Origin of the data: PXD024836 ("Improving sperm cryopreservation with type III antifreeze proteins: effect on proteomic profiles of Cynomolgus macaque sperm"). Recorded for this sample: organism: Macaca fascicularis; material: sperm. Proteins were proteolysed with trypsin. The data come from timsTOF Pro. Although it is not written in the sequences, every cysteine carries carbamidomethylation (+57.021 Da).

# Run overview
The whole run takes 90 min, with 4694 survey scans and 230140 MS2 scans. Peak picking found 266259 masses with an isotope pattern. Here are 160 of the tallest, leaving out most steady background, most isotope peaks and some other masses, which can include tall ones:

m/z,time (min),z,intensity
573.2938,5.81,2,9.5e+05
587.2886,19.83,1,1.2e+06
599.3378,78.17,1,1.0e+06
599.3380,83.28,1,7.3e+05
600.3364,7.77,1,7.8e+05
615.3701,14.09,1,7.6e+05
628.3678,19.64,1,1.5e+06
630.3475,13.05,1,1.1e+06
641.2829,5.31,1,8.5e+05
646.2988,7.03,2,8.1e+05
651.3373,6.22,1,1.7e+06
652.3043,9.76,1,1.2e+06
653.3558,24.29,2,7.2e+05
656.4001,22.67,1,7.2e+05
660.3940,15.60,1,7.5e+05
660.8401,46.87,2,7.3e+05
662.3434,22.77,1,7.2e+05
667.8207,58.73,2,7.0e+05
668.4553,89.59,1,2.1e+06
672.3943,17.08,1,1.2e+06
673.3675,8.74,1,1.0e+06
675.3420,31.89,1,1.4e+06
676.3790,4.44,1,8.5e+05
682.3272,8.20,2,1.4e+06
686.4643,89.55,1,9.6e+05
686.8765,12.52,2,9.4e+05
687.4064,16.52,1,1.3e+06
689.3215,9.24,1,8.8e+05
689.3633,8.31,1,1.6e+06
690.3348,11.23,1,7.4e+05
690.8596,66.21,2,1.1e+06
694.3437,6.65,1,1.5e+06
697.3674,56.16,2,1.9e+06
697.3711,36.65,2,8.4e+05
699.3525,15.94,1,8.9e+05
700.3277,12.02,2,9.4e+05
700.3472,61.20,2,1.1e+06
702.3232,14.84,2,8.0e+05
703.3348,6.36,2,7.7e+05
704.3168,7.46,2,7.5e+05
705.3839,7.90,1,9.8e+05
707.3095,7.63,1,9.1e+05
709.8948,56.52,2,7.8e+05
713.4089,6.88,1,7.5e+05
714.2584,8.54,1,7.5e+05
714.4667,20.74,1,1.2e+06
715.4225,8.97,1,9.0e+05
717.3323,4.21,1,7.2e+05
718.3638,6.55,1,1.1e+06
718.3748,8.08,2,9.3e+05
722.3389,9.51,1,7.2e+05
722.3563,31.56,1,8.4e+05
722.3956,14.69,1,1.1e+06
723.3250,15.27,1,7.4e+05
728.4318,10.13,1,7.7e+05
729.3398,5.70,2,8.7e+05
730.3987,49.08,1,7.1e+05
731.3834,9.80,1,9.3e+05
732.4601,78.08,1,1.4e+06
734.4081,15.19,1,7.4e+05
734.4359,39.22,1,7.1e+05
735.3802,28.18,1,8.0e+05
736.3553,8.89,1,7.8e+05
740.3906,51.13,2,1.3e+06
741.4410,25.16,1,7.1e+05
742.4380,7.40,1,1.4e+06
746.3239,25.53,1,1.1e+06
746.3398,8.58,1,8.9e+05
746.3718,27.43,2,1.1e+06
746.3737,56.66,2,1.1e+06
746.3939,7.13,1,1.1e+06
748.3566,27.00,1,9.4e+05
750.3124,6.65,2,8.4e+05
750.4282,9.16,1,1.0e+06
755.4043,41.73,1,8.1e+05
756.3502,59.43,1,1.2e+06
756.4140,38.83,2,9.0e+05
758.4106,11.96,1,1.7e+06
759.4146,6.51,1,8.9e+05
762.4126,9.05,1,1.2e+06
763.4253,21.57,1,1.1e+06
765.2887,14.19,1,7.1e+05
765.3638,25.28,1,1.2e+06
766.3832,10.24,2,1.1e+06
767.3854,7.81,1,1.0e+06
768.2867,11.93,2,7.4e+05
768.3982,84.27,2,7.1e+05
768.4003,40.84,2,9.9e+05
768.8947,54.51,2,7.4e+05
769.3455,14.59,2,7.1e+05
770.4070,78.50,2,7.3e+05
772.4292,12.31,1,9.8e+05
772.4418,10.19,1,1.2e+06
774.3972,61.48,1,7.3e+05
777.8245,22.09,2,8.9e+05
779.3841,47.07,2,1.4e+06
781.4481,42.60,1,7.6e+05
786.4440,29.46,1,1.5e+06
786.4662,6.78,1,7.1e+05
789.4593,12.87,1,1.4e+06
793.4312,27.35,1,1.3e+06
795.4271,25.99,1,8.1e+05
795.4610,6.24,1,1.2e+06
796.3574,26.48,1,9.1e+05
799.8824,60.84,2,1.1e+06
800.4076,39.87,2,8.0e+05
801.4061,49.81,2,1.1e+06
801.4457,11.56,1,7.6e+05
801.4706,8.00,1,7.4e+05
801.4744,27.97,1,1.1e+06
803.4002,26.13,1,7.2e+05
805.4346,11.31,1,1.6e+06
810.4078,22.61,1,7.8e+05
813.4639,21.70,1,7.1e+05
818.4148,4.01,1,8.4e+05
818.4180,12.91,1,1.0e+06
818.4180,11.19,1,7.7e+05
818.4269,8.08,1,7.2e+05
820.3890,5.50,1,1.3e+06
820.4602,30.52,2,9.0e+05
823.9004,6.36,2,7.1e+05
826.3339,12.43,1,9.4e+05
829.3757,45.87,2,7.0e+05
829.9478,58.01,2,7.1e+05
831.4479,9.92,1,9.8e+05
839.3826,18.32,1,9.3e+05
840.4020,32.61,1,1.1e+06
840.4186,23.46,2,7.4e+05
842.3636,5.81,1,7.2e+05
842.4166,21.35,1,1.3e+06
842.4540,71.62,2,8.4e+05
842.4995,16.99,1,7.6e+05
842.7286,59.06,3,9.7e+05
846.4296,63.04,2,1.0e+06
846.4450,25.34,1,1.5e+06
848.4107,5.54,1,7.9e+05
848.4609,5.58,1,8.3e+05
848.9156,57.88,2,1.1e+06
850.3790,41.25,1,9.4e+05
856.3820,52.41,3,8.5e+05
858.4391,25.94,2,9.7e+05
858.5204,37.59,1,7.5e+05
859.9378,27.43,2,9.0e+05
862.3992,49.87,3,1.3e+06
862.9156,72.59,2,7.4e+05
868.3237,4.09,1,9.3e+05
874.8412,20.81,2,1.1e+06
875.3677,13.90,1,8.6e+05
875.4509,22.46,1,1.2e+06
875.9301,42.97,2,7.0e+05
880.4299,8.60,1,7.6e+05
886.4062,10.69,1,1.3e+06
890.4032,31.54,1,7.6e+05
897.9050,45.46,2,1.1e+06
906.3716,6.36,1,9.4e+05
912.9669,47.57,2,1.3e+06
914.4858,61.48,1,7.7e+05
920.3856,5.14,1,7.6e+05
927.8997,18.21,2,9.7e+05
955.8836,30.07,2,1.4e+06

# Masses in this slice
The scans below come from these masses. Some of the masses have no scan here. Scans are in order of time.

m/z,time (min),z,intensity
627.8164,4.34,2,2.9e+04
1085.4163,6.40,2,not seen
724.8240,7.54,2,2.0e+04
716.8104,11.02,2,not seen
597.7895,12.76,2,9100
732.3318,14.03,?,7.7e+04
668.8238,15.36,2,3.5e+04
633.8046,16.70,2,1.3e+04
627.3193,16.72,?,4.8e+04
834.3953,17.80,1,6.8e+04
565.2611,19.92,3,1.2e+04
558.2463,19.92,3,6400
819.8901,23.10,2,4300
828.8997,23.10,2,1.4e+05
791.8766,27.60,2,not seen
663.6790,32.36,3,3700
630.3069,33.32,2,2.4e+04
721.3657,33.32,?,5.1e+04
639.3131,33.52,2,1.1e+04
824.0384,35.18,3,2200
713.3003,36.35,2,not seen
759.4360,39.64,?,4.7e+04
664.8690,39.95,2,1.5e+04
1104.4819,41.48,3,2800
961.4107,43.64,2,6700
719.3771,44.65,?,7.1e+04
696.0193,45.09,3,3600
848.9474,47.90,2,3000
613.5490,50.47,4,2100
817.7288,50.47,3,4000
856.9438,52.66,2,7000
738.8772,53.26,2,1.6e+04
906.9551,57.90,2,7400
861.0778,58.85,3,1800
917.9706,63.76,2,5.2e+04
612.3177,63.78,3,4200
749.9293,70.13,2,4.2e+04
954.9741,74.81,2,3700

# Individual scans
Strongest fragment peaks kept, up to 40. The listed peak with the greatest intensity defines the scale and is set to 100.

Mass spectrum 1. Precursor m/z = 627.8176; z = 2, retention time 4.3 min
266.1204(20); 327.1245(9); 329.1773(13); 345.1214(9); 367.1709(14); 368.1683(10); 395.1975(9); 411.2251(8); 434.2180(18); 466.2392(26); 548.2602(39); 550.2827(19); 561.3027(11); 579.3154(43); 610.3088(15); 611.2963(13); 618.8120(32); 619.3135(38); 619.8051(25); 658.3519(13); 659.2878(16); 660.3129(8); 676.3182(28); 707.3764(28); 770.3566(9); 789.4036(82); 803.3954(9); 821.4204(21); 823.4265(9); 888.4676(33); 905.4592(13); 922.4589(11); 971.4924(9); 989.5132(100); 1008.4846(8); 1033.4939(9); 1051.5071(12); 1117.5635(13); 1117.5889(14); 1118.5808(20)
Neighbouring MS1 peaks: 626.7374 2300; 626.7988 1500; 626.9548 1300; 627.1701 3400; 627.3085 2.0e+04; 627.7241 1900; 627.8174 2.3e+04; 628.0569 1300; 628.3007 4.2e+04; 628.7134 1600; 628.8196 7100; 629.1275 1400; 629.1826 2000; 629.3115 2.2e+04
Suggested sequence: HQTVLQNTEGK
Reliability: almost certain
Peaks accounted for:
* 266.1204 = b2
* 329.1773 = int(QTV)
* 367.1709 = b3
* 395.1975 = y7²⁺
* 434.2180 = y4
* 466.2392 = b4
* 548.2602 = y5
* 550.2827 = y10-H2O²⁺
* 561.3027 = b5-H2O
* 579.3154 = b5
* 618.8120 = precursor-H2O²⁺
* 619.3135 = precursor-NH3²⁺
* 659.2878 = y6-NH3
* 676.3182 = y6
* 707.3764 = b6
* 789.4036 = y7
* 803.3954 = b7-H2O
* 821.4204 = b7
* 888.4676 = y8
* 905.4592 = b8-NH3
* 922.4589 = b8
* 971.4924 = y9-H2O
* 989.5132 = y9
* 1033.4939 = b9-H2O
* 1051.5071 = b9
* 1117.5889 = y10

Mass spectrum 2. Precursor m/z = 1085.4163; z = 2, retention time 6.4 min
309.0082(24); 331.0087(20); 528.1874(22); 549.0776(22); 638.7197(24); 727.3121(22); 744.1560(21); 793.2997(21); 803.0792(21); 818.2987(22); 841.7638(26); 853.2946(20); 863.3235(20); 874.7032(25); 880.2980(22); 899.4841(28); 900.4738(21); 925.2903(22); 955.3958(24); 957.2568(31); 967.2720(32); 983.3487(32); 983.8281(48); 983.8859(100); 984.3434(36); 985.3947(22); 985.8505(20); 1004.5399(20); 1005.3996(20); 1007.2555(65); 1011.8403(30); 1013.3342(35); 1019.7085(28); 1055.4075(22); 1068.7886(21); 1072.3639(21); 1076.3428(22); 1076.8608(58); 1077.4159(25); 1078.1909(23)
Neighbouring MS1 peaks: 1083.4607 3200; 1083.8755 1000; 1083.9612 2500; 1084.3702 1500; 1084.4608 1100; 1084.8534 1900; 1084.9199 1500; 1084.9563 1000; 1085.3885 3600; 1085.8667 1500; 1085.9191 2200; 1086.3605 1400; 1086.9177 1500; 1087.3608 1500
Suggested sequence: no confident match

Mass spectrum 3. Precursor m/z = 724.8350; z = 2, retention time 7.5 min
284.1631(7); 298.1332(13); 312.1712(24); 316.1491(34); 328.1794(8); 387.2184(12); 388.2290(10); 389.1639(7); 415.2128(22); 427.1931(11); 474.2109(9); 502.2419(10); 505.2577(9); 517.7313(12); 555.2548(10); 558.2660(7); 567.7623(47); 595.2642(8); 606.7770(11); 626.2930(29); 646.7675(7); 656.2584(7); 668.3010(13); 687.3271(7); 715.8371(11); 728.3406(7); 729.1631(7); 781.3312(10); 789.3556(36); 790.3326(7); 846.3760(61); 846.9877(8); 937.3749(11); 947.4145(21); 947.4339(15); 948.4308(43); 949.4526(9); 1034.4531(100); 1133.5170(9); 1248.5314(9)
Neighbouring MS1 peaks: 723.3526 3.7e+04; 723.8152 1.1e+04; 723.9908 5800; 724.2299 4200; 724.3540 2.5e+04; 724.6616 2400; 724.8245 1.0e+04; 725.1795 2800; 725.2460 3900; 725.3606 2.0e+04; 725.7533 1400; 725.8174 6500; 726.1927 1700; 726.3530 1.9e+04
Suggested sequence: LSDVSTGYAQDHR
Reliability: almost certain
Peaks accounted for:
* 298.1332 = b3-H2O
* 312.1712 = y2
* 316.1491 = b3
* 387.2184 = a4
* 389.1639 = int(SDVS)
* 415.2128 = b4
* 427.1931 = y3
* 474.2109 = y8²⁺
* 502.2419 = b5
* 517.7313 = y9²⁺
* 555.2548 = y4
* 558.2660 = y10-H2O²⁺
* 626.2930 = y5
* 668.3010 = y12²⁺
* 715.8371 = precursor-H2O²⁺
* 789.3556 = y6
* 846.3760 = y7
* 947.4339 = y8
* 1034.4531 = y9
* 1133.5170 = y10
* 1248.5314 = y11

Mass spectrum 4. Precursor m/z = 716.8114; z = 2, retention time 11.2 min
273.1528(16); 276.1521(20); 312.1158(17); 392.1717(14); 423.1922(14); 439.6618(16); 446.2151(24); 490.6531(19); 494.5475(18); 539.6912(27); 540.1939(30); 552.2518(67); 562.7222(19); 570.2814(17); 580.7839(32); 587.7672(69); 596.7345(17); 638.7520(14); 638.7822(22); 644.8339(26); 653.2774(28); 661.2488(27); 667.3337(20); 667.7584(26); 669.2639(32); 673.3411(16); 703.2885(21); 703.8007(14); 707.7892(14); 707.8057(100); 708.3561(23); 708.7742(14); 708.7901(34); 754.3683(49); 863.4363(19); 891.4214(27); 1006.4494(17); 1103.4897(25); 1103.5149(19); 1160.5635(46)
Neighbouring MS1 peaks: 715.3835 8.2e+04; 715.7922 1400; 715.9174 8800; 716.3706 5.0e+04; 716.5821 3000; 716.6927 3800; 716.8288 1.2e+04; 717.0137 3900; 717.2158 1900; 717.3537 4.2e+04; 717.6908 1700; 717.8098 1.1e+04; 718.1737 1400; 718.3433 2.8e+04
Suggested sequence: EEAPDHSYESLR
Reliability: almost certain
Peaks accounted for:
* 312.1158 = b3-H2O
* 446.2151 = y7²⁺
* 552.2518 = y9²⁺
* 587.7672 = y10²⁺
* 661.2488 = b6-H2O
* 667.3337 = y5
* 707.8057 = precursor-H2O²⁺
* 754.3683 = y6
* 891.4214 = y7
* 1006.4494 = y8
* 1103.5149 = y9

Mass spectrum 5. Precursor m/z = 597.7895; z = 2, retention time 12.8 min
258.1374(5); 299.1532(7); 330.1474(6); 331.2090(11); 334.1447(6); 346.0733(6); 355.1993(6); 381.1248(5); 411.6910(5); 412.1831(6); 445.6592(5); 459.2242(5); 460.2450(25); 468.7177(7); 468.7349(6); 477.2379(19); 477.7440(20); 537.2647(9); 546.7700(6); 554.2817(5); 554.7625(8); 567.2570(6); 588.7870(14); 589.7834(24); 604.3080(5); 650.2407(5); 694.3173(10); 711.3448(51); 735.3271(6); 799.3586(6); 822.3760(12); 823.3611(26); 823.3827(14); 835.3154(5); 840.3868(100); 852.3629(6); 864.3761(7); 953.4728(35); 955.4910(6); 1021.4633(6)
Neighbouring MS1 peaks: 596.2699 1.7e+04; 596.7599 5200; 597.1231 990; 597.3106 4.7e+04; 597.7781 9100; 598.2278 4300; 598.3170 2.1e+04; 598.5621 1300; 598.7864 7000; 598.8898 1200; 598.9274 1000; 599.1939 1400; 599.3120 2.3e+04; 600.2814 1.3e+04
Suggested sequence: not identified

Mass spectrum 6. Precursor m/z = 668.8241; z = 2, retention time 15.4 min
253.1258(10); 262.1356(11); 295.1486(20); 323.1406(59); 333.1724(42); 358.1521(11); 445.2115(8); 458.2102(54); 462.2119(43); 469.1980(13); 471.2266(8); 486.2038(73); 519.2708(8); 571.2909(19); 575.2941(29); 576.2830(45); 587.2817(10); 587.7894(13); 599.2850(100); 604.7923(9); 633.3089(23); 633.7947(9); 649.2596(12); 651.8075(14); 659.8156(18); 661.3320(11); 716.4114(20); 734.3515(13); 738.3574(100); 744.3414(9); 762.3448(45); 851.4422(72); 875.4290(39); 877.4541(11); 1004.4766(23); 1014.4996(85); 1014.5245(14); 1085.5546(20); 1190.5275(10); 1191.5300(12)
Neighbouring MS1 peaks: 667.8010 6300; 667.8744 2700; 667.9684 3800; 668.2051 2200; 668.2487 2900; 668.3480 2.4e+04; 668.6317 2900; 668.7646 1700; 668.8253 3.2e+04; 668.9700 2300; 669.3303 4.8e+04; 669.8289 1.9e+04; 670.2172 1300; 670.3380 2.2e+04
Suggested sequence: AGGHYIYLEADK
Reliability: almost certain
Peaks accounted for:
* 262.1356 = y2
* 295.1486 = a4
* 323.1406 = b4
* 333.1724 = y3
* 458.2102 = a5
* 462.2119 = y4
* 471.2266 = int(GHYI)
* 486.2038 = b5
* 519.2708 = int(IYLE)
* 571.2909 = a6
* 575.2941 = y5
* 576.2830 = y9²⁺
* 599.2850 = b6
* 604.7923 = y10²⁺
* 633.3089 = y11²⁺
* 659.8156 = precursor-H2O²⁺
* 734.3515 = a7
* 738.3574 = y6
* 744.3414 = b7-H2O
* 762.3448 = b7
* 851.4422 = y7
* 875.4290 = b8
* 1004.4766 = b9
* 1014.4996 = y8
* 1190.5275 = b11
* 1191.5300 = b11+i

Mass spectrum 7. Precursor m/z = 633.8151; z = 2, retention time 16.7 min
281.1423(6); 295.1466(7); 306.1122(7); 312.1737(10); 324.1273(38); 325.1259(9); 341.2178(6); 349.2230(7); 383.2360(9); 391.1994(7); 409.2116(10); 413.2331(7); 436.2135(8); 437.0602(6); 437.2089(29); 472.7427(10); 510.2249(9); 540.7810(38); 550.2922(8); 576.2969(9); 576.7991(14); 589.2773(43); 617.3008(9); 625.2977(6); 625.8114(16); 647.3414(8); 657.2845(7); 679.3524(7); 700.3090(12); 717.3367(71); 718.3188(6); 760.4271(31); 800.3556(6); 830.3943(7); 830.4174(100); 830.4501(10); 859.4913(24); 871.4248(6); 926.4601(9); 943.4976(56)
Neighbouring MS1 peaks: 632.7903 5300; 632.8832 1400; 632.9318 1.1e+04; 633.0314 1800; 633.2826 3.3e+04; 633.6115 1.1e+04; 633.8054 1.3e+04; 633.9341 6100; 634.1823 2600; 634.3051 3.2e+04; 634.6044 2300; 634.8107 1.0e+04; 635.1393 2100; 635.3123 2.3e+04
Suggested sequence: DAHLLQYNHR
Reliability: almost certain
Peaks accounted for:
* 295.1466 = y2-NH3
* 306.1122 = b3-H2O
* 312.1737 = y2
* 324.1273 = b3
* 409.2116 = a4
* 437.2089 = b4
* 540.7810 = y8²⁺
* 550.2922 = b5
* 576.2969 = y9²⁺
* 589.2773 = y4
* 625.2977 = precursor-NH3²⁺
* 700.3090 = y5-NH3
* 717.3367 = y5
* 830.4174 = y6
* 943.4976 = y7

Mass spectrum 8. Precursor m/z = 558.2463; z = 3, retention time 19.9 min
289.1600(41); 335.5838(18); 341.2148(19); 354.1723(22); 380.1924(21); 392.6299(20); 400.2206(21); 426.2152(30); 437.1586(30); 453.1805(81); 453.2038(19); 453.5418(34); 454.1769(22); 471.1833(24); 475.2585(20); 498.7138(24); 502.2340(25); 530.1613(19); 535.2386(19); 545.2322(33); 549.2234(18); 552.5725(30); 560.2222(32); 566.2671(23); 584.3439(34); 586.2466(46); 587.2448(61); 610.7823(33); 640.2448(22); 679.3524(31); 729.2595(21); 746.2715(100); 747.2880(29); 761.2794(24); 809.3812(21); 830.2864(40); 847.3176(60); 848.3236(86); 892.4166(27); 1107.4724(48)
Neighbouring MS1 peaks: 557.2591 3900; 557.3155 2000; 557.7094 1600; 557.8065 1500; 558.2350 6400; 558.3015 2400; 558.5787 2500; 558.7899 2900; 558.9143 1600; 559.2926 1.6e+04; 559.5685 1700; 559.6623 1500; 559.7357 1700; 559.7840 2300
Suggested sequence: WEHILFTCCHNR
Reliability: almost certain
Peaks accounted for:
* 289.1600 = y2
* 380.1924 = int(EHI)
* 426.2152 = y3
* 453.1805 = b3
* 535.2386 = b8-H2O²⁺
* 545.2322 = y8-H2O²⁺
* 552.5725 = precursor-NH3³⁺
* 566.2671 = b4
* 586.2466 = y4
* 610.7823 = y9²⁺
* 679.3524 = b5
* 729.2595 = y5-NH3
* 746.2715 = y5
* 830.2864 = y6-NH3
* 847.3176 = y6
* 1107.4724 = y8

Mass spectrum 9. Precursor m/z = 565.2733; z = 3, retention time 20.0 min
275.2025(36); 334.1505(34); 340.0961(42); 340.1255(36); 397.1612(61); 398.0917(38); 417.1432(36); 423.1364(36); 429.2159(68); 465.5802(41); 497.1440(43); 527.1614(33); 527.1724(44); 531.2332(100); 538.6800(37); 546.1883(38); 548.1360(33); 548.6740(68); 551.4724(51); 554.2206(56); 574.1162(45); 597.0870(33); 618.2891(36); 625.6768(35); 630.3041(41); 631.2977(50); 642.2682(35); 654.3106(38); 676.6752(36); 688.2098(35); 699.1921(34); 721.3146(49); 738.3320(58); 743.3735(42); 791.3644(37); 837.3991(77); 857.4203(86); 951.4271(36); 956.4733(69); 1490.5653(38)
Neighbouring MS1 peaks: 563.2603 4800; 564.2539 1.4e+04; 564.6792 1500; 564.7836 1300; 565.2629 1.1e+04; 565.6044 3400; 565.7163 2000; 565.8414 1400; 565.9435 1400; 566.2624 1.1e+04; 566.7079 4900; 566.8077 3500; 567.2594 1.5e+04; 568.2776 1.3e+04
Suggested sequence: LQ[-17.0265]AQQDAVNIVCHSK
Reliability: less likely
Other contenders: LQAQ[-17.0265]QDAVNIVCHSK - less likely; LQAQQ[-17.0265]DAVNIVCHSK - less likely
The fragments leave the site open.
Peaks accounted for, assuming the first:
* 397.1612 = int(VCH)
* 429.2159 = y7²⁺
* 531.2332 = y4
* 630.3041 = y5
* 721.3146 = b7-NH3
* 738.3320 = b7
* 743.3735 = y6
* 837.3991 = b8
* 857.4203 = y7
* 951.4271 = b9
* 956.4733 = y8

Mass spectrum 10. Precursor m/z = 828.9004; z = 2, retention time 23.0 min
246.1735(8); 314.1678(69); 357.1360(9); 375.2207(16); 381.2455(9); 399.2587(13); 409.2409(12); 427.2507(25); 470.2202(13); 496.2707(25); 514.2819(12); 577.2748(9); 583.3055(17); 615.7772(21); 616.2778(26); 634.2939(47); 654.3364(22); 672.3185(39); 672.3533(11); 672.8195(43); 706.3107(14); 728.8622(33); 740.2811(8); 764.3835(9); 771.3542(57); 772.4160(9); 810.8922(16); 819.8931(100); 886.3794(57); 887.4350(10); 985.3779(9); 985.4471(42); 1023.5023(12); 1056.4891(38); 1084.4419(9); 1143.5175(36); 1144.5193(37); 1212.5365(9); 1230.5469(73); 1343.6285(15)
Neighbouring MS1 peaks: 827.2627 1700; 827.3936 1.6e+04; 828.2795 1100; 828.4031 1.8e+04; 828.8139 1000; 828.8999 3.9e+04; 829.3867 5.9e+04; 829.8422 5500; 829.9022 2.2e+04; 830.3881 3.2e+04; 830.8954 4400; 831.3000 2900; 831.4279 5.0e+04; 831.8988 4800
Suggested sequence: EALLSSAVDHGSDEVK
Reliability: almost certain
Peaks accounted for:
* 314.1678 = b3
* 375.2207 = y3
* 399.2587 = a4
* 409.2409 = b4-H2O
* 427.2507 = b4
* 496.2707 = b5-H2O
* 514.2819 = b5
* 577.2748 = y5
* 583.3055 = b6-H2O
* 615.7772 = y12²⁺
* 616.2778 = y12²⁺+i
* 634.2939 = y6
* 654.3364 = b7-H2O
* 672.3185 = y13²⁺
* 672.3533 = b7
* 672.8195 = y13²⁺+i
* 706.3107 = b14²⁺
* 728.8622 = y14²⁺
* 764.3835 = y15²⁺
* 771.3542 = y7
* 819.8931 = precursor-H2O²⁺
* 886.3794 = y8
* 985.4471 = y9
* 1023.5023 = b10
* 1056.4891 = y10
* 1143.5175 = y11
* 1144.5193 = y11+i
* 1212.5365 = y12-H2O
* 1230.5469 = y12
* 1343.6285 = y13

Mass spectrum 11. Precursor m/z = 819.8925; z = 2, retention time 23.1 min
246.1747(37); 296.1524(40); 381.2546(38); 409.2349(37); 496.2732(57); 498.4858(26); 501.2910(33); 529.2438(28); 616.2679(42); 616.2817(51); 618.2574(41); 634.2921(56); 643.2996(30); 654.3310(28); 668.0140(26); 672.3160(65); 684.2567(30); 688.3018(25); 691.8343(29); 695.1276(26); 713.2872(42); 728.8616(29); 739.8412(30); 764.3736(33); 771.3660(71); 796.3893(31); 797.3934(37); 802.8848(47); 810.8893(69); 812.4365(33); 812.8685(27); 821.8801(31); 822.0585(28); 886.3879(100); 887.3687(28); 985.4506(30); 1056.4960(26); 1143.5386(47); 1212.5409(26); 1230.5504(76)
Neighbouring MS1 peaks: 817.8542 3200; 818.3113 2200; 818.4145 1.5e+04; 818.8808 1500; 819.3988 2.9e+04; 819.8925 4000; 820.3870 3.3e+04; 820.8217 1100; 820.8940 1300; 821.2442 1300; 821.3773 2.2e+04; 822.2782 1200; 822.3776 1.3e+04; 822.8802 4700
Relative to scan 10, the neutral mass is about 18.02 Da lighter. Recurring here: scan 10's y8, y9, y10, y11, y12, y13²⁺, y14²⁺ and y15²⁺. Shifted by that mass: scan 10's b3 to 296.1524, b4 to 409.2349, b5 to 496.2732, b7 to 654.3310.
Suggested sequence: [-18.0106]-EALLSSAVDHGSDEVK
Reliability: highly likely
Peaks accounted for:
* 246.1747 = y2
* 296.1524 = b3
* 409.2349 = b4
* 496.2732 = b5
* 616.2817 = y6-H2O
* 634.2921 = y6
* 654.3310 = b7
* 672.3160 = y13²⁺
* 688.3018 = b14-H2O²⁺
* 728.8616 = y14²⁺
* 764.3736 = y15²⁺
* 771.3660 = y7
* 810.8893 = precursor-H2O²⁺
* 886.3879 = y8
* 985.4506 = y9
* 1056.4960 = y10
* 1143.5386 = y11
* 1212.5409 = y12-H2O
* 1230.5504 = y12

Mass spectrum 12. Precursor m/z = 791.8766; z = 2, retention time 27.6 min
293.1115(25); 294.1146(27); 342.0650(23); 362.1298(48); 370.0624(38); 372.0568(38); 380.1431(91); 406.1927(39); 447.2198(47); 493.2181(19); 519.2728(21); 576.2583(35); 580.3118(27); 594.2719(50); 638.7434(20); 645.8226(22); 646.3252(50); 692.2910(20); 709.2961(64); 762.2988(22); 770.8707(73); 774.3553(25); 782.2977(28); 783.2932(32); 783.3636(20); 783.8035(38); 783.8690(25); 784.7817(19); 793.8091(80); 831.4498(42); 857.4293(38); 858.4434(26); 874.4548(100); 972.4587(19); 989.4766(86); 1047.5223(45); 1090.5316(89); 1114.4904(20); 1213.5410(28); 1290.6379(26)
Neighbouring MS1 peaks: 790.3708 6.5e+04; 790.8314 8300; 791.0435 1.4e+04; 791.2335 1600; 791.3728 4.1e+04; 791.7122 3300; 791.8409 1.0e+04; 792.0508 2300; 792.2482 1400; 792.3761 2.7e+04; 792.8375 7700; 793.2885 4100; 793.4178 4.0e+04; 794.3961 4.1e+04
Suggested sequence: YESLTDPSK[+43.0058]LDSGK
Reliability: highly likely
Peaks accounted for:
* 293.1115 = b2
* 362.1298 = b3-H2O
* 380.1431 = b3
* 406.1927 = y4
* 493.2181 = b4
* 519.2728 = y5
* 576.2583 = b5-H2O
* 594.2719 = b5
* 645.8226 = y12²⁺
* 709.2961 = b6
* 783.3636 = precursor-NH3²⁺
* 783.8690 = precursor-NH3²⁺+i
* 857.4293 = y8-NH3
* 874.4548 = y8
* 972.4587 = y9-NH3
* 989.4766 = y9
* 1090.5316 = y10
* 1290.6379 = y12

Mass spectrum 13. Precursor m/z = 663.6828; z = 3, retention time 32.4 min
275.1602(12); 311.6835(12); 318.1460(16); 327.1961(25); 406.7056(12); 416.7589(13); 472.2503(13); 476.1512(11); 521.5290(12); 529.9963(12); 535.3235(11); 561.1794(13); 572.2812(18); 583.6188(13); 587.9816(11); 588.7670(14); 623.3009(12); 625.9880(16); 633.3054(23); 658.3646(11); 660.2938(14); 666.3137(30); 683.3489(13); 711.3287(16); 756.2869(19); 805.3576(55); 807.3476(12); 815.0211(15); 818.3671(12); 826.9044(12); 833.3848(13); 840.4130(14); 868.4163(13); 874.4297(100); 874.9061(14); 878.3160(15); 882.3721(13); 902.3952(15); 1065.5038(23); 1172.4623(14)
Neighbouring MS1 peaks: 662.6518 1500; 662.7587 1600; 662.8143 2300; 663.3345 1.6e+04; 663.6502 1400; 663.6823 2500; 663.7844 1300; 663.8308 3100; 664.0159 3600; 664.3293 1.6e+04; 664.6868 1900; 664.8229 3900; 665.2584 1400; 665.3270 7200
Suggested sequence: LKPTKPMQFLGDEETVR
Reliability: about even
Peaks accounted for:
* 625.9880 = y16³⁺
* 711.3287 = y12²⁺
* 805.3576 = y7
* 874.4297 = y15²⁺
* 1065.5038 = y9

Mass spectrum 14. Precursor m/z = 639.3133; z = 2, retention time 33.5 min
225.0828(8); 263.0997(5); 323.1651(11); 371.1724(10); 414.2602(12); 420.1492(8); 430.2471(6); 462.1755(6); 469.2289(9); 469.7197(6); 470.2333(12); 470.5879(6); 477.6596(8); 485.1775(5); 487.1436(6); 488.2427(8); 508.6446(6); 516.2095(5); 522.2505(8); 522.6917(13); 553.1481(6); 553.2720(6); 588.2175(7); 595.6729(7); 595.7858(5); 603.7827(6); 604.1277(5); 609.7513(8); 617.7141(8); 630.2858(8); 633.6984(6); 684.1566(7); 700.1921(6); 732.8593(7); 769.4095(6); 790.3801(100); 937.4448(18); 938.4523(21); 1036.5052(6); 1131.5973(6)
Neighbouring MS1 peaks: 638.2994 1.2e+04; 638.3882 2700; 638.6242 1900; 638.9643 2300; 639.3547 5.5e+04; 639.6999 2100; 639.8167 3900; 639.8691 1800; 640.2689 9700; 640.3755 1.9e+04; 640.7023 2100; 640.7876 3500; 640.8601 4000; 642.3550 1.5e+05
Suggested sequence: GPSVFPLASCSR
Reliability: highly likely
Peaks accounted for:
* 323.1651 = b4-H2O
* 469.2289 = y8²⁺
* 470.2333 = b5-H2O
* 488.2427 = b5
* 553.2720 = y10-H2O²⁺
* 769.4095 = b8
* 790.3801 = y7
* 937.4448 = y8
* 938.4523 = y8+i
* 1036.5052 = y9

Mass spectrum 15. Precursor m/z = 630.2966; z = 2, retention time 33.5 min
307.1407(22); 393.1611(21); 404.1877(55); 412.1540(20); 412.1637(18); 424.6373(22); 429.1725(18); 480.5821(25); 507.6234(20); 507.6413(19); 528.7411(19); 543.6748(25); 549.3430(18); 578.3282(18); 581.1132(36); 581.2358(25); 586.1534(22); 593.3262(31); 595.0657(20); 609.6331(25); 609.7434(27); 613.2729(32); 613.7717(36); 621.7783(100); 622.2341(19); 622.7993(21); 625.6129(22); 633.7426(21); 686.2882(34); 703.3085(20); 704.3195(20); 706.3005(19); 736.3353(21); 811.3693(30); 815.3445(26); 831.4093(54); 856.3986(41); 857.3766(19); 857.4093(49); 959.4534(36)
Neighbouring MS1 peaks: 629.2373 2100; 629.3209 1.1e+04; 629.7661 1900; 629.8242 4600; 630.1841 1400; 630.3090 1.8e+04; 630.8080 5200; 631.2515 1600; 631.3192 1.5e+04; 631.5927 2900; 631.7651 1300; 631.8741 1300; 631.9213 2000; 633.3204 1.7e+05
Suggested sequence: WNQKQGNPCK
Reliability: about even
Peaks accounted for:
* 307.1407 = y2
* 412.1637 = b3-NH3
* 528.7411 = y9-NH3²⁺
* 621.7783 = precursor-NH3²⁺
* 686.2882 = y6-NH3
* 703.3085 = y6
* 831.4093 = y7
* 856.3986 = b7

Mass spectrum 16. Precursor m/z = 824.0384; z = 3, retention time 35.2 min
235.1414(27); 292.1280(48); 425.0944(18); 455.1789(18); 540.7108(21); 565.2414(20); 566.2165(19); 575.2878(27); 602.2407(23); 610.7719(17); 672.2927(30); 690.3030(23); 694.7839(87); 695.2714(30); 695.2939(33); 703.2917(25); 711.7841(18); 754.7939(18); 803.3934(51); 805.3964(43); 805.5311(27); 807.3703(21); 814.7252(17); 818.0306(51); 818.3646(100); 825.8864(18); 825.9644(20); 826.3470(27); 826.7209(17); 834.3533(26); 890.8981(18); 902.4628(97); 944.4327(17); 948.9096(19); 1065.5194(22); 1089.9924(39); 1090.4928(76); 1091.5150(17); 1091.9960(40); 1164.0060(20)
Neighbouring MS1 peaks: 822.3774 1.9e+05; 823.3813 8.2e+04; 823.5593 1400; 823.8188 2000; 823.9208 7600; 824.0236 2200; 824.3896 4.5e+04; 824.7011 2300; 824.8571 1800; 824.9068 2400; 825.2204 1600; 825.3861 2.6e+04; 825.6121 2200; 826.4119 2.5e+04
Suggested sequence: QYYQEQHQNWYVIDGFHSK
Reliability: highly likely
Peaks accounted for:
* 292.1280 = b2
* 566.2165 = b4-NH3
* 575.2878 = y5
* 694.7839 = b10-NH3²⁺
* 703.2917 = b10²⁺
* 803.3934 = y7
* 807.3703 = y13-NH3²⁺
* 818.0306 = precursor-H2O³⁺
* 818.3646 = precursor-NH3³⁺
* 834.3533 = b12²⁺
* 890.8981 = b13²⁺
* 902.4628 = y8
* 944.4327 = y15²⁺
* 1065.5194 = y9
* 1089.9924 = y17²⁺
* 1090.4928 = y17²⁺+i

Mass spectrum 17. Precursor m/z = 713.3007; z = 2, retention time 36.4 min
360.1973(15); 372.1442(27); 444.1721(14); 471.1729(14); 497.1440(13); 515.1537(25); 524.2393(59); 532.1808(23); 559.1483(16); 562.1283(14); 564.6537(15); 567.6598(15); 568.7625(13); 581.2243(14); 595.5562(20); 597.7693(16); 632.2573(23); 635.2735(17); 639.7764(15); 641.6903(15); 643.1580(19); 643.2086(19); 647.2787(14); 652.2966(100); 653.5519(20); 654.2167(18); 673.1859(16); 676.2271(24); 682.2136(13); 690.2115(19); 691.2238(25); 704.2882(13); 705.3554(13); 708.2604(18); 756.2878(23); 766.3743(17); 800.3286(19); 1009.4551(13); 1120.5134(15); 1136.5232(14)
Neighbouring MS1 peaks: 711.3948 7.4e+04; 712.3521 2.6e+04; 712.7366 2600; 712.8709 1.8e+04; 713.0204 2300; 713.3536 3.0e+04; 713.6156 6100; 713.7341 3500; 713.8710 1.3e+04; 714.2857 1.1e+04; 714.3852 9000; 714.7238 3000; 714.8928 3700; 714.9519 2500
Suggested sequence: ECQDQLQGYER
Reliability: about even
Peaks accounted for:
* 515.1537 = b4-H2O
* 524.2393 = y4
* 532.1808 = int(CQDQ)
* 568.7625 = y9²⁺
* 635.2735 = y5-NH3
* 639.7764 = y10-H2O²⁺
* 643.2086 = b5-H2O
* 652.2966 = y5
* 704.2882 = precursor-H2O²⁺
* 756.2878 = b6-H2O
* 1136.5232 = y9

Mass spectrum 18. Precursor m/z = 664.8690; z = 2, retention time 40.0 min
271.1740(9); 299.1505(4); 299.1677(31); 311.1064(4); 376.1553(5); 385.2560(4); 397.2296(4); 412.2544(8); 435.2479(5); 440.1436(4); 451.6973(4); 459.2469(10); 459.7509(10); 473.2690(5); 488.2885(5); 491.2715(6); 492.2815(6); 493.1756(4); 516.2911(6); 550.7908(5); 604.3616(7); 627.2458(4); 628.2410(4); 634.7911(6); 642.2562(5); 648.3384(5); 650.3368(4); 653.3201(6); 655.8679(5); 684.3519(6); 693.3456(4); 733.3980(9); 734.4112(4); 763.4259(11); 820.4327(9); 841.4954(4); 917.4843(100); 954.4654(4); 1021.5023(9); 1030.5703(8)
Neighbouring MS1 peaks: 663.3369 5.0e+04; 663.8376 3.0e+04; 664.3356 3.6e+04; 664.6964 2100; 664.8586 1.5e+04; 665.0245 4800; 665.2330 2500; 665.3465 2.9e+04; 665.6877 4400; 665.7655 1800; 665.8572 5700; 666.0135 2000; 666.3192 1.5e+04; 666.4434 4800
Suggested sequence: IGQLPSELGSLSK
Reliability: highly likely
Peaks accounted for:
* 271.1740 = a3
* 299.1677 = b3
* 412.2544 = b4
* 459.2469 = y9²⁺
* 459.7509 = y9²⁺+i
* 473.2690 = y5-H2O
* 492.2815 = b5-NH3
* 604.3616 = y6
* 655.8679 = precursor-H2O²⁺
* 733.3980 = y7
* 820.4327 = y8
* 917.4843 = y9
* 1030.5703 = y10

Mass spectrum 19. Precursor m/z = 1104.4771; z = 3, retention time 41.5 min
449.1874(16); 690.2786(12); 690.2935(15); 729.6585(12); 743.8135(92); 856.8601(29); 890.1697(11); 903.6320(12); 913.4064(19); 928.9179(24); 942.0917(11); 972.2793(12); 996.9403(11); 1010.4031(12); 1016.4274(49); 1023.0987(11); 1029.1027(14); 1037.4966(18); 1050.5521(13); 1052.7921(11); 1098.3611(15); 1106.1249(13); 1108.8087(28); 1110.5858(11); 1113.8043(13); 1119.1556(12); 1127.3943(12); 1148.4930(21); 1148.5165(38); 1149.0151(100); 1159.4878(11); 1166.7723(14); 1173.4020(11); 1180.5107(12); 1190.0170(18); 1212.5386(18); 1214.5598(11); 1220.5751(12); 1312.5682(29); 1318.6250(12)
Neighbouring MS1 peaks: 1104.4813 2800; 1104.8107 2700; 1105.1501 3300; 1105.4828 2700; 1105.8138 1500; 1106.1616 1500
Suggested sequence: DIDPSCQSLPVDEQQIPAEQQENPSGNCR
Reliability: about even
Peaks accounted for:
* 449.1874 = y3
* 690.2935 = y6
* 743.8135 = y13²⁺
* 1016.4274 = b9
* 1148.5165 = y20²⁺
* 1149.0151 = y20²⁺+i
* 1212.5386 = b11

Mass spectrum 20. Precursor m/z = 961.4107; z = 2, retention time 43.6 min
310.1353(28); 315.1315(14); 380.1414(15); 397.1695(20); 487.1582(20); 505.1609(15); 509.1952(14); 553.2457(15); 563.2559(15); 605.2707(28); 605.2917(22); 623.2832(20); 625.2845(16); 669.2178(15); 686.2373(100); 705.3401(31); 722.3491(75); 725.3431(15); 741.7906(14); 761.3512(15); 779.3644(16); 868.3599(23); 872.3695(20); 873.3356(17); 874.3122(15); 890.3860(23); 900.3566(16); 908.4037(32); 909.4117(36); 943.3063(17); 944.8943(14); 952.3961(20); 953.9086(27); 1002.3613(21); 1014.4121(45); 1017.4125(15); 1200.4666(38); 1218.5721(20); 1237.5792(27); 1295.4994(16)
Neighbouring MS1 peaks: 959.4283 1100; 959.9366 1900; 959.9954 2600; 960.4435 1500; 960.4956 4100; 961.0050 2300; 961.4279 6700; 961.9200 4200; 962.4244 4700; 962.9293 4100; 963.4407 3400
Suggested sequence: IVCSYVGENTLCESQY
Reliability: highly likely
Peaks accounted for:
* 310.1353 = y2
* 380.1414 = y3-NH3
* 397.1695 = y3
* 605.2707 = b5-H2O
* 623.2832 = b5
* 669.2178 = y5-NH3
* 686.2373 = y5
* 722.3491 = b6
* 761.3512 = b7-H2O
* 779.3644 = b7
* 890.3860 = b8-H2O
* 900.3566 = y7
* 908.4037 = b8
* 909.4117 = b8+i
* 952.3961 = precursor-H2O²⁺
* 1014.4121 = y8
* 1200.4666 = y10
* 1218.5721 = b11-H2O

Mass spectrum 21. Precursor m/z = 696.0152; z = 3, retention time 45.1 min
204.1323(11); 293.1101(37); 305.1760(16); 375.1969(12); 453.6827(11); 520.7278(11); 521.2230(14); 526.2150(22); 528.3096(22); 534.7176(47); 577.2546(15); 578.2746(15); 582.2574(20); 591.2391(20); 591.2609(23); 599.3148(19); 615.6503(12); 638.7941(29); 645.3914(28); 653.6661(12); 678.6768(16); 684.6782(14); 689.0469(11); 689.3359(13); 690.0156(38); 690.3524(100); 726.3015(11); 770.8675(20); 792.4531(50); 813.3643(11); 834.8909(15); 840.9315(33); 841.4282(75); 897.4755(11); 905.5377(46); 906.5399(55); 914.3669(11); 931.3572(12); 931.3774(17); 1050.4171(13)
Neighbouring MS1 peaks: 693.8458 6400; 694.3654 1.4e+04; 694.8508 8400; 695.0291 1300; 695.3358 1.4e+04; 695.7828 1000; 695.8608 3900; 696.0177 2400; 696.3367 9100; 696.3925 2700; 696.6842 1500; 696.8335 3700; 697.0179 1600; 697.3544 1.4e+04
Suggested sequence: EYLGHESDHLLFVQITGK
Reliability: almost certain
Peaks accounted for:
* 204.1323 = y2
* 293.1101 = b2
* 305.1760 = y3
* 375.1969 = int(FVQ)
* 528.3096 = y5-H2O
* 534.7176 = b9²⁺
* 582.2574 = b5-H2O
* 591.2609 = b10²⁺
* 638.7941 = b11-H2O²⁺
* 645.3914 = y6
* 690.0156 = precursor-H2O³⁺
* 770.8675 = b13²⁺
* 792.4531 = y7
* 834.8909 = b14²⁺
* 840.9315 = y15²⁺
* 897.4755 = y16²⁺
* 905.5377 = y8
* 931.3774 = b8
* 1050.4171 = b9-H2O

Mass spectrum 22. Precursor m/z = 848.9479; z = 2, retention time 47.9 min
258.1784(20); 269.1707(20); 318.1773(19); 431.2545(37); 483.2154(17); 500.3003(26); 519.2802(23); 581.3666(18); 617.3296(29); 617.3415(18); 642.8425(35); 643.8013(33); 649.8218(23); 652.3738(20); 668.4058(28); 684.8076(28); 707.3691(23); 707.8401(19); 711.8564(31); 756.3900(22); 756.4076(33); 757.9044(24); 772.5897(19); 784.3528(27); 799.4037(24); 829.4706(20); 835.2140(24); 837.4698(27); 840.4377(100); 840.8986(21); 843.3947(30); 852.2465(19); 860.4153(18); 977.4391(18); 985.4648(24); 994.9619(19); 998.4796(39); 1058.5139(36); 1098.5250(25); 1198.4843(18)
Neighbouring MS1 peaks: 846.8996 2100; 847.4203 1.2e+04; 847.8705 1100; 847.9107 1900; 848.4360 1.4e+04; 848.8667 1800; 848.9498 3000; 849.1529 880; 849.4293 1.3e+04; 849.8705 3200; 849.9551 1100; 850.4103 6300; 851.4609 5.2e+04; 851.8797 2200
Suggested sequence: VSVLTVTHQDWLNGK
Reliability: almost certain
Peaks accounted for:
* 258.1784 = a3
* 318.1773 = y3
* 431.2545 = y4
* 500.3003 = b5
* 581.3666 = b6-H2O
* 617.3415 = y5
* 649.8218 = y11²⁺
* 799.4037 = y14²⁺
* 837.4698 = b8
* 840.4377 = precursor-NH3²⁺
* 843.3947 = y7-NH3
* 860.4153 = y7
* 1098.5250 = y9

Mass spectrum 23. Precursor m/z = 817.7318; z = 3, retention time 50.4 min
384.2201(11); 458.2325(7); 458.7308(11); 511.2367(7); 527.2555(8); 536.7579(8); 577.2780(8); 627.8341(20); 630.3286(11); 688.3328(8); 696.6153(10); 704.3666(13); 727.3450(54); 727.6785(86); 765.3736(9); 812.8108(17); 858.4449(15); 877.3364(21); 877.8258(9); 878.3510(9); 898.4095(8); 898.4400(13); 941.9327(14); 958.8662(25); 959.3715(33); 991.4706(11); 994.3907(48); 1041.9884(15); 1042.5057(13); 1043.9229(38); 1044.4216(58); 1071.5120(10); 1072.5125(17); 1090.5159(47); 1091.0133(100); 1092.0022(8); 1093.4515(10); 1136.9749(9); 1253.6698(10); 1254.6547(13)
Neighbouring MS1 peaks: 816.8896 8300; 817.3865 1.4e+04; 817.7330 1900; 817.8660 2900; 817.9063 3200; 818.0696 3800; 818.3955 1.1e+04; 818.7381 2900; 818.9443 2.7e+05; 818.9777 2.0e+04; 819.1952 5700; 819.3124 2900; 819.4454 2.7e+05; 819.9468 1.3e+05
Suggested sequence: TGIPTVSSTSHSHGEDLLFFYR
Reliability: about even
Peaks accounted for:
* 727.3450 = y19³⁺
* 727.6785 = y19³⁺+i
* 898.4095 = y15²⁺
* 941.9327 = y16²⁺
* 991.4706 = y17²⁺
* 1041.9884 = y18²⁺
* 1090.5159 = y19²⁺
* 1091.0133 = y19²⁺+i

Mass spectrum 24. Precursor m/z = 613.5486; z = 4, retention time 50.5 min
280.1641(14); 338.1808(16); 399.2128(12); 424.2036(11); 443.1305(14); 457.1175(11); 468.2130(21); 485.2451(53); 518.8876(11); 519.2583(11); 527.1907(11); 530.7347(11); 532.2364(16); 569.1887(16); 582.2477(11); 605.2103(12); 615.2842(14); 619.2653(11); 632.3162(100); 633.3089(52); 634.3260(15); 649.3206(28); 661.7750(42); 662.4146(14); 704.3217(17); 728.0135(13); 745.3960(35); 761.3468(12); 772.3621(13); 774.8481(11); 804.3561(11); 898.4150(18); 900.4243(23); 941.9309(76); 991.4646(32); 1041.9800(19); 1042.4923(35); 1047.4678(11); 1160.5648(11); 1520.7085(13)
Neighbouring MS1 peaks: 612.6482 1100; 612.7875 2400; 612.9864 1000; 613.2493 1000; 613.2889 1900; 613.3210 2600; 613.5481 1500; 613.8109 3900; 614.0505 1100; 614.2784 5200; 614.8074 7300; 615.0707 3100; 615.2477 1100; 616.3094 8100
Suggested sequence: TGIPTVSSTSHSHGEDLLFFYR
Reliability: highly likely
Peaks accounted for:
* 338.1808 = y2
* 468.2130 = y3-NH3
* 485.2451 = y3
* 615.2842 = y4-NH3
* 632.3162 = y4
* 745.3960 = y5
* 898.4150 = y15²⁺
* 941.9309 = y16²⁺
* 991.4646 = y17²⁺
* 1041.9800 = y18²⁺
* 1520.7085 = y12

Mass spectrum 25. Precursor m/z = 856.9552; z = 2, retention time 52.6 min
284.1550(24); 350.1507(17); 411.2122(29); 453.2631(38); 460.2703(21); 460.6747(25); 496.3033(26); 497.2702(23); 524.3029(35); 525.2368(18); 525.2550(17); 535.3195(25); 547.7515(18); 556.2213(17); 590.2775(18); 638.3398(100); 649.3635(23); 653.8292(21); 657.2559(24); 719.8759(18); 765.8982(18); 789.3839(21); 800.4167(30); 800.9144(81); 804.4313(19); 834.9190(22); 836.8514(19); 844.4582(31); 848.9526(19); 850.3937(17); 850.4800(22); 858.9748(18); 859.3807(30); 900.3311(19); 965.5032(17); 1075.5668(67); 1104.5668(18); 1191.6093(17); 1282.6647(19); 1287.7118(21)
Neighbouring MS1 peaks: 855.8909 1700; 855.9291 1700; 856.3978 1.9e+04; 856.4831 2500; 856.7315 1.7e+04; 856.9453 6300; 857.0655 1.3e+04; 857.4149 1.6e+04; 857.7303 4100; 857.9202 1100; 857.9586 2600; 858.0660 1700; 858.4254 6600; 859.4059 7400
Suggested sequence: LPLEANPEVTNQFLK
Reliability: highly likely
Peaks accounted for:
* 453.2631 = b4
* 524.3029 = b5
* 535.3195 = y4
* 638.3398 = b6
* 649.3635 = y5
* 800.4167 = y14²⁺
* 1075.5668 = y9

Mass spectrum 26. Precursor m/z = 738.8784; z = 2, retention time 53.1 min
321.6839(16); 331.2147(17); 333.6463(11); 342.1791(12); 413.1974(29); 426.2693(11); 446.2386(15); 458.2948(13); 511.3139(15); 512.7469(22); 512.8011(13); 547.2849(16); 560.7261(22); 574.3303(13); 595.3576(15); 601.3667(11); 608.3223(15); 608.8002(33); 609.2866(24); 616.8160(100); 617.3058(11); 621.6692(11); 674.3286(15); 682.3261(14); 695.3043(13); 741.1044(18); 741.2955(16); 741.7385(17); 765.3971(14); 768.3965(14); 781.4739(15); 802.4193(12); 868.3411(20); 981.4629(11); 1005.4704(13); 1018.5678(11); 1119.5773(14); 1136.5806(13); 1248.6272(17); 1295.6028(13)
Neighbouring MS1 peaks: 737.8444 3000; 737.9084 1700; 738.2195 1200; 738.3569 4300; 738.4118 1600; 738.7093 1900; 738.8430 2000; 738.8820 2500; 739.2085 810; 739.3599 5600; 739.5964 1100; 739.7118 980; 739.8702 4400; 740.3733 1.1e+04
Suggested sequence: LMPLFQAETDRR
Reliability: highly likely
Peaks accounted for:
* 331.2147 = y2
* 342.1791 = b3
* 446.2386 = y3
* 547.2849 = y4
* 616.8160 = y10²⁺
* 682.3261 = y11²⁺
* 1005.4704 = y8-NH3

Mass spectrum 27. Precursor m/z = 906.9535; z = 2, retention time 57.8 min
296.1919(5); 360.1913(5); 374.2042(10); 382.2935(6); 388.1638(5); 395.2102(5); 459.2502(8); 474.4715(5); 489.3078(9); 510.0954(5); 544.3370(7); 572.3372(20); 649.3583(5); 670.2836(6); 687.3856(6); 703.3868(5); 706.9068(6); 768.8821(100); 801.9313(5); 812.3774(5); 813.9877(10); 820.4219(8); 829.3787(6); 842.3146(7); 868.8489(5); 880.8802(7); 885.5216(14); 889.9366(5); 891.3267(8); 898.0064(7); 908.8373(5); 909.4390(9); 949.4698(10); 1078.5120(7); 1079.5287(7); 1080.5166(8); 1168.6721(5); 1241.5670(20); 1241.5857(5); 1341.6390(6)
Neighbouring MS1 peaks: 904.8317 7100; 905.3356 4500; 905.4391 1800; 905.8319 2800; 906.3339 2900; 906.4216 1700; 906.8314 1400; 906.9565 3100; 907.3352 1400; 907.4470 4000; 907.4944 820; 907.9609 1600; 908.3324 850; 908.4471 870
Suggested sequence: LYPVVYEESMNTVLR
Reliability: almost certain
Peaks accounted for:
* 296.1919 = int(PVV)
* 360.1913 = int(YPV)
* 374.2042 = b3
* 572.3372 = b5
* 768.8821 = y13²⁺
* 820.4219 = y7
* 949.4698 = y8
* 1078.5120 = y9
* 1080.5166 = b9
* 1241.5670 = y10

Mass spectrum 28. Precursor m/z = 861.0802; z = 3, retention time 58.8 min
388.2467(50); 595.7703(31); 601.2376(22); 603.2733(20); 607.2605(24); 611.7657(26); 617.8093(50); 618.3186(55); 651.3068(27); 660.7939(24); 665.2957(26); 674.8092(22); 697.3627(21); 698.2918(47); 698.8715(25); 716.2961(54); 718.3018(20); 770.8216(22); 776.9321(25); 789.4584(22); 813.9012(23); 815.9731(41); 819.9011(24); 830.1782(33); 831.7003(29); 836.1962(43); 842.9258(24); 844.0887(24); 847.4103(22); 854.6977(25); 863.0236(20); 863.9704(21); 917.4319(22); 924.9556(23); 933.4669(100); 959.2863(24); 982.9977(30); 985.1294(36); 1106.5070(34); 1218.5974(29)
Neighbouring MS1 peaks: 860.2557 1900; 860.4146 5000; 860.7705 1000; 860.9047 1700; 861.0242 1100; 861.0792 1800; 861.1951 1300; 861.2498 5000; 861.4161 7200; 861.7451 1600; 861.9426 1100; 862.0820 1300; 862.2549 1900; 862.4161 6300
Suggested sequence: unidentified

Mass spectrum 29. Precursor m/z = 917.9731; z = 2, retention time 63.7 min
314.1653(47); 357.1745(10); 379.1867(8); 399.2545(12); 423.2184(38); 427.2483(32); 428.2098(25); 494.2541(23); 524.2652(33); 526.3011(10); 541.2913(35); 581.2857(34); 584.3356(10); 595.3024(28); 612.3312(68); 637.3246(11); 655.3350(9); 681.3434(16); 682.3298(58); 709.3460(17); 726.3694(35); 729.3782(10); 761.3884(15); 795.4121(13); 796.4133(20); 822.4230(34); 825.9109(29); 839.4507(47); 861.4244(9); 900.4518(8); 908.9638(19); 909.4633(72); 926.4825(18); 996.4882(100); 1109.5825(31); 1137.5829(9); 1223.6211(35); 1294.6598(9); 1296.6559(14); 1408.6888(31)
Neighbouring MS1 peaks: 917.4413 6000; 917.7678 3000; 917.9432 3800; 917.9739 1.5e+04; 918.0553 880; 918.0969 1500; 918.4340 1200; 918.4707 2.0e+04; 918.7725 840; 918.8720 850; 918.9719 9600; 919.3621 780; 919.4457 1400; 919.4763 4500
Suggested sequence: IAELNANLSNLTSAFEK
Reliability: almost certain
Peaks accounted for:
* 314.1653 = b3
* 357.1745 = int(ELN)
* 399.2545 = a4
* 423.2184 = y3
* 427.2483 = b4
* 428.2098 = int(AELN)
* 494.2541 = y4
* 524.2652 = b5-NH3
* 541.2913 = b5
* 581.2857 = y5
* 584.3356 = a6
* 595.3024 = b6-NH3
* 612.3312 = b6
* 682.3298 = y6
* 709.3460 = b7-NH3
* 726.3694 = b7
* 761.3884 = y14²⁺
* 795.4121 = y7
* 822.4230 = b8-NH3
* 825.9109 = y15²⁺
* 839.4507 = b8
* 861.4244 = y16²⁺
* 908.9638 = precursor-H2O²⁺
* 909.4633 = y8
* 926.4825 = b9
* 996.4882 = y9
* 1223.6211 = y11
* 1408.6888 = y13

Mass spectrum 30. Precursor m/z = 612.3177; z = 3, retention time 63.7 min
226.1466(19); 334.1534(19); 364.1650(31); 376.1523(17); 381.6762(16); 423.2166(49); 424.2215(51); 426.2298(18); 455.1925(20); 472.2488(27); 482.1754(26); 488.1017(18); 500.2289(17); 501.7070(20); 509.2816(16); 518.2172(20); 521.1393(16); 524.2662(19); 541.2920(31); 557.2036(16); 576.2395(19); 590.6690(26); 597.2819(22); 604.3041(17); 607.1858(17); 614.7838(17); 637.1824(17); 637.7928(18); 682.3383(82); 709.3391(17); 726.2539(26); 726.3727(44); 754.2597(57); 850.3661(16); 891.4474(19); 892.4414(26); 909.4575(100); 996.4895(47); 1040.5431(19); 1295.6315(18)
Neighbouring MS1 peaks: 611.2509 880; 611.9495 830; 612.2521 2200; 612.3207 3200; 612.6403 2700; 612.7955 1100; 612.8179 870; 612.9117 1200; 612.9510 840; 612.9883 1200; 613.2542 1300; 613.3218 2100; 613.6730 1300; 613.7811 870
Same neutral mass as scan 29, at another charge and at about the same time. Shared peaks include that scan's b5, b7, y3, y6, y8 and y9.
Suggested sequence: IAELNANLSNLTSAFEK
Reliability: highly likely
Peaks accounted for:
* 423.2166 = y3
* 524.2662 = b5-NH3
* 541.2920 = b5
* 682.3383 = y6
* 709.3391 = b7-NH3
* 726.3727 = b7
* 891.4474 = y8-H2O
* 892.4414 = y8-NH3
* 909.4575 = y8
* 996.4895 = y9
* 1040.5431 = b10

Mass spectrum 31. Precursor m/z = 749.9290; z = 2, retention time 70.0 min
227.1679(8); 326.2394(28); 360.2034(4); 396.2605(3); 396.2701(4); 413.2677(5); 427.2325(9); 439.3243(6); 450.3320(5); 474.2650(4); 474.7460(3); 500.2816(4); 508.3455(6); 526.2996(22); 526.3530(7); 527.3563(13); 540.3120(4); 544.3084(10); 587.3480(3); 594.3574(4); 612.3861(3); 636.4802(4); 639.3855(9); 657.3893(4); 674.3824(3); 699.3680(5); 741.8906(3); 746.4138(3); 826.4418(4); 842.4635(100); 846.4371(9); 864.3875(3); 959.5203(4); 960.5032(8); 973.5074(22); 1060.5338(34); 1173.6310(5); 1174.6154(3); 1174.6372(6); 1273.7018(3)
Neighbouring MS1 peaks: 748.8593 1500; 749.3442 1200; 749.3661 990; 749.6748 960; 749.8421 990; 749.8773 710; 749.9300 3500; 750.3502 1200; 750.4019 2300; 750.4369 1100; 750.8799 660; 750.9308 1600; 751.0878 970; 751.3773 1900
Suggested sequence: LLVISMPASLGELR
Reliability: almost certain
Peaks accounted for:
* 326.2394 = b3
* 439.3243 = b4
* 474.2650 = y4
* 508.3455 = b5-H2O
* 526.3530 = b5
* 587.3480 = y5
* 639.3855 = b6-H2O
* 657.3893 = b6
* 674.3824 = y6
* 842.4635 = y8
* 973.5074 = y9
* 1060.5338 = y10
* 1173.6310 = y11
* 1174.6372 = y11+i

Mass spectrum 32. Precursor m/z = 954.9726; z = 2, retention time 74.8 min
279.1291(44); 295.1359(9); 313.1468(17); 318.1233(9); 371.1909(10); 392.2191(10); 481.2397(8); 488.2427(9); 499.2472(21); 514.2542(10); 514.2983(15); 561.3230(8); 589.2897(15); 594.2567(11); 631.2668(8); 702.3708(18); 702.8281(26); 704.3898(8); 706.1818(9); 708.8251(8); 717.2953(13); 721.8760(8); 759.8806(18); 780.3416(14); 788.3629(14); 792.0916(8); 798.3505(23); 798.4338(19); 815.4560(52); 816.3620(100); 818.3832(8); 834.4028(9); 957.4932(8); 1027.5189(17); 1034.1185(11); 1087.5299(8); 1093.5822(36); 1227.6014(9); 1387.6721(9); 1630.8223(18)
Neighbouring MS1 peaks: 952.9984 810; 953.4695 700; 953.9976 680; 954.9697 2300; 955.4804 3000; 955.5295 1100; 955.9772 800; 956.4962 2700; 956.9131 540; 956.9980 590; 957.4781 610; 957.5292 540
Suggested sequence: STEPSQSVPLYNTLLPY
Reliability: highly likely
Peaks accounted for:
* 279.1291 = y2
* 295.1359 = int(PSQ-H2O)
* 313.1468 = int(PSQ)
* 318.1233 = b3
* 392.2191 = y3
* 488.2427 = int(PLYN)
* 499.2472 = int(PSQSV)
* 589.2897 = int(PLYNT)
* 702.3708 = y6-H2O
* 717.2953 = b7
* 788.3629 = a8
* 798.3505 = b8-H2O
* 816.3620 = b8
* 1093.5822 = y9
* 1630.8223 = b15

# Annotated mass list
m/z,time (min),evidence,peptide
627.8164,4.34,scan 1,HQTVLQNTEGK
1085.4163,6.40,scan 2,unassigned
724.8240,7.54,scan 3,LSDVSTGYAQDHR
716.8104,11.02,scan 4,EEAPDHSYESLR
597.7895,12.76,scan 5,unassigned
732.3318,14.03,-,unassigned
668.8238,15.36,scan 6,AGGHYIYLEADK
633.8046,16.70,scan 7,DAHLLQYNHR
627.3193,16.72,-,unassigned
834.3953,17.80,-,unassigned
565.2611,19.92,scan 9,LQ[-17.0265]AQQDAVNIVCHSK (only a guess)
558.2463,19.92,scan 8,WEHILFTCCHNR
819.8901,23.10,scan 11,[-18.0106]-EALLSSAVDHGSDEVK
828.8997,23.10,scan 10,EALLSSAVDHGSDEVK
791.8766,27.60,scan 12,YESLTDPSK[+43.0058]LDSGK
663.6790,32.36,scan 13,LKPTKPMQFLGDEETVR (uncertain)
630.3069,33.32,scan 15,WNQKQGNPCK (uncertain)
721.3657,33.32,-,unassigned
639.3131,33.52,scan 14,GPSVFPLASCSR
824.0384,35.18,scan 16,QYYQEQHQNWYVIDGFHSK
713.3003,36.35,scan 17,ECQDQLQGYER (only a guess)
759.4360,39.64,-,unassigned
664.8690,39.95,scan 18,IGQLPSELGSLSK
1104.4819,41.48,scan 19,DIDPSCQSLPVDEQQIPAEQQENPSGNCR (uncertain)
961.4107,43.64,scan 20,IVCSYVGENTLCESQY
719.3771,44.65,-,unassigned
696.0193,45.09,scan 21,EYLGHESDHLLFVQITGK
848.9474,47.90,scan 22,VSVLTVTHQDWLNGK
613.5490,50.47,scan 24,TGIPTVSSTSHSHGEDLLFFYR
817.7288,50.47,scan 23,TGIPTVSSTSHSHGEDLLFFYR (uncertain)
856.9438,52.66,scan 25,LPLEANPEVTNQFLK
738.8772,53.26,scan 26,LMPLFQAETDRR
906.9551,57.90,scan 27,LYPVVYEESMNTVLR
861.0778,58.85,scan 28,unassigned
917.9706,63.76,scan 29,IAELNANLSNLTSAFEK
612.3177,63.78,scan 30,IAELNANLSNLTSAFEK
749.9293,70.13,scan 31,LLVISMPASLGELR
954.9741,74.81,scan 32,STEPSQSVPLYNTLLPY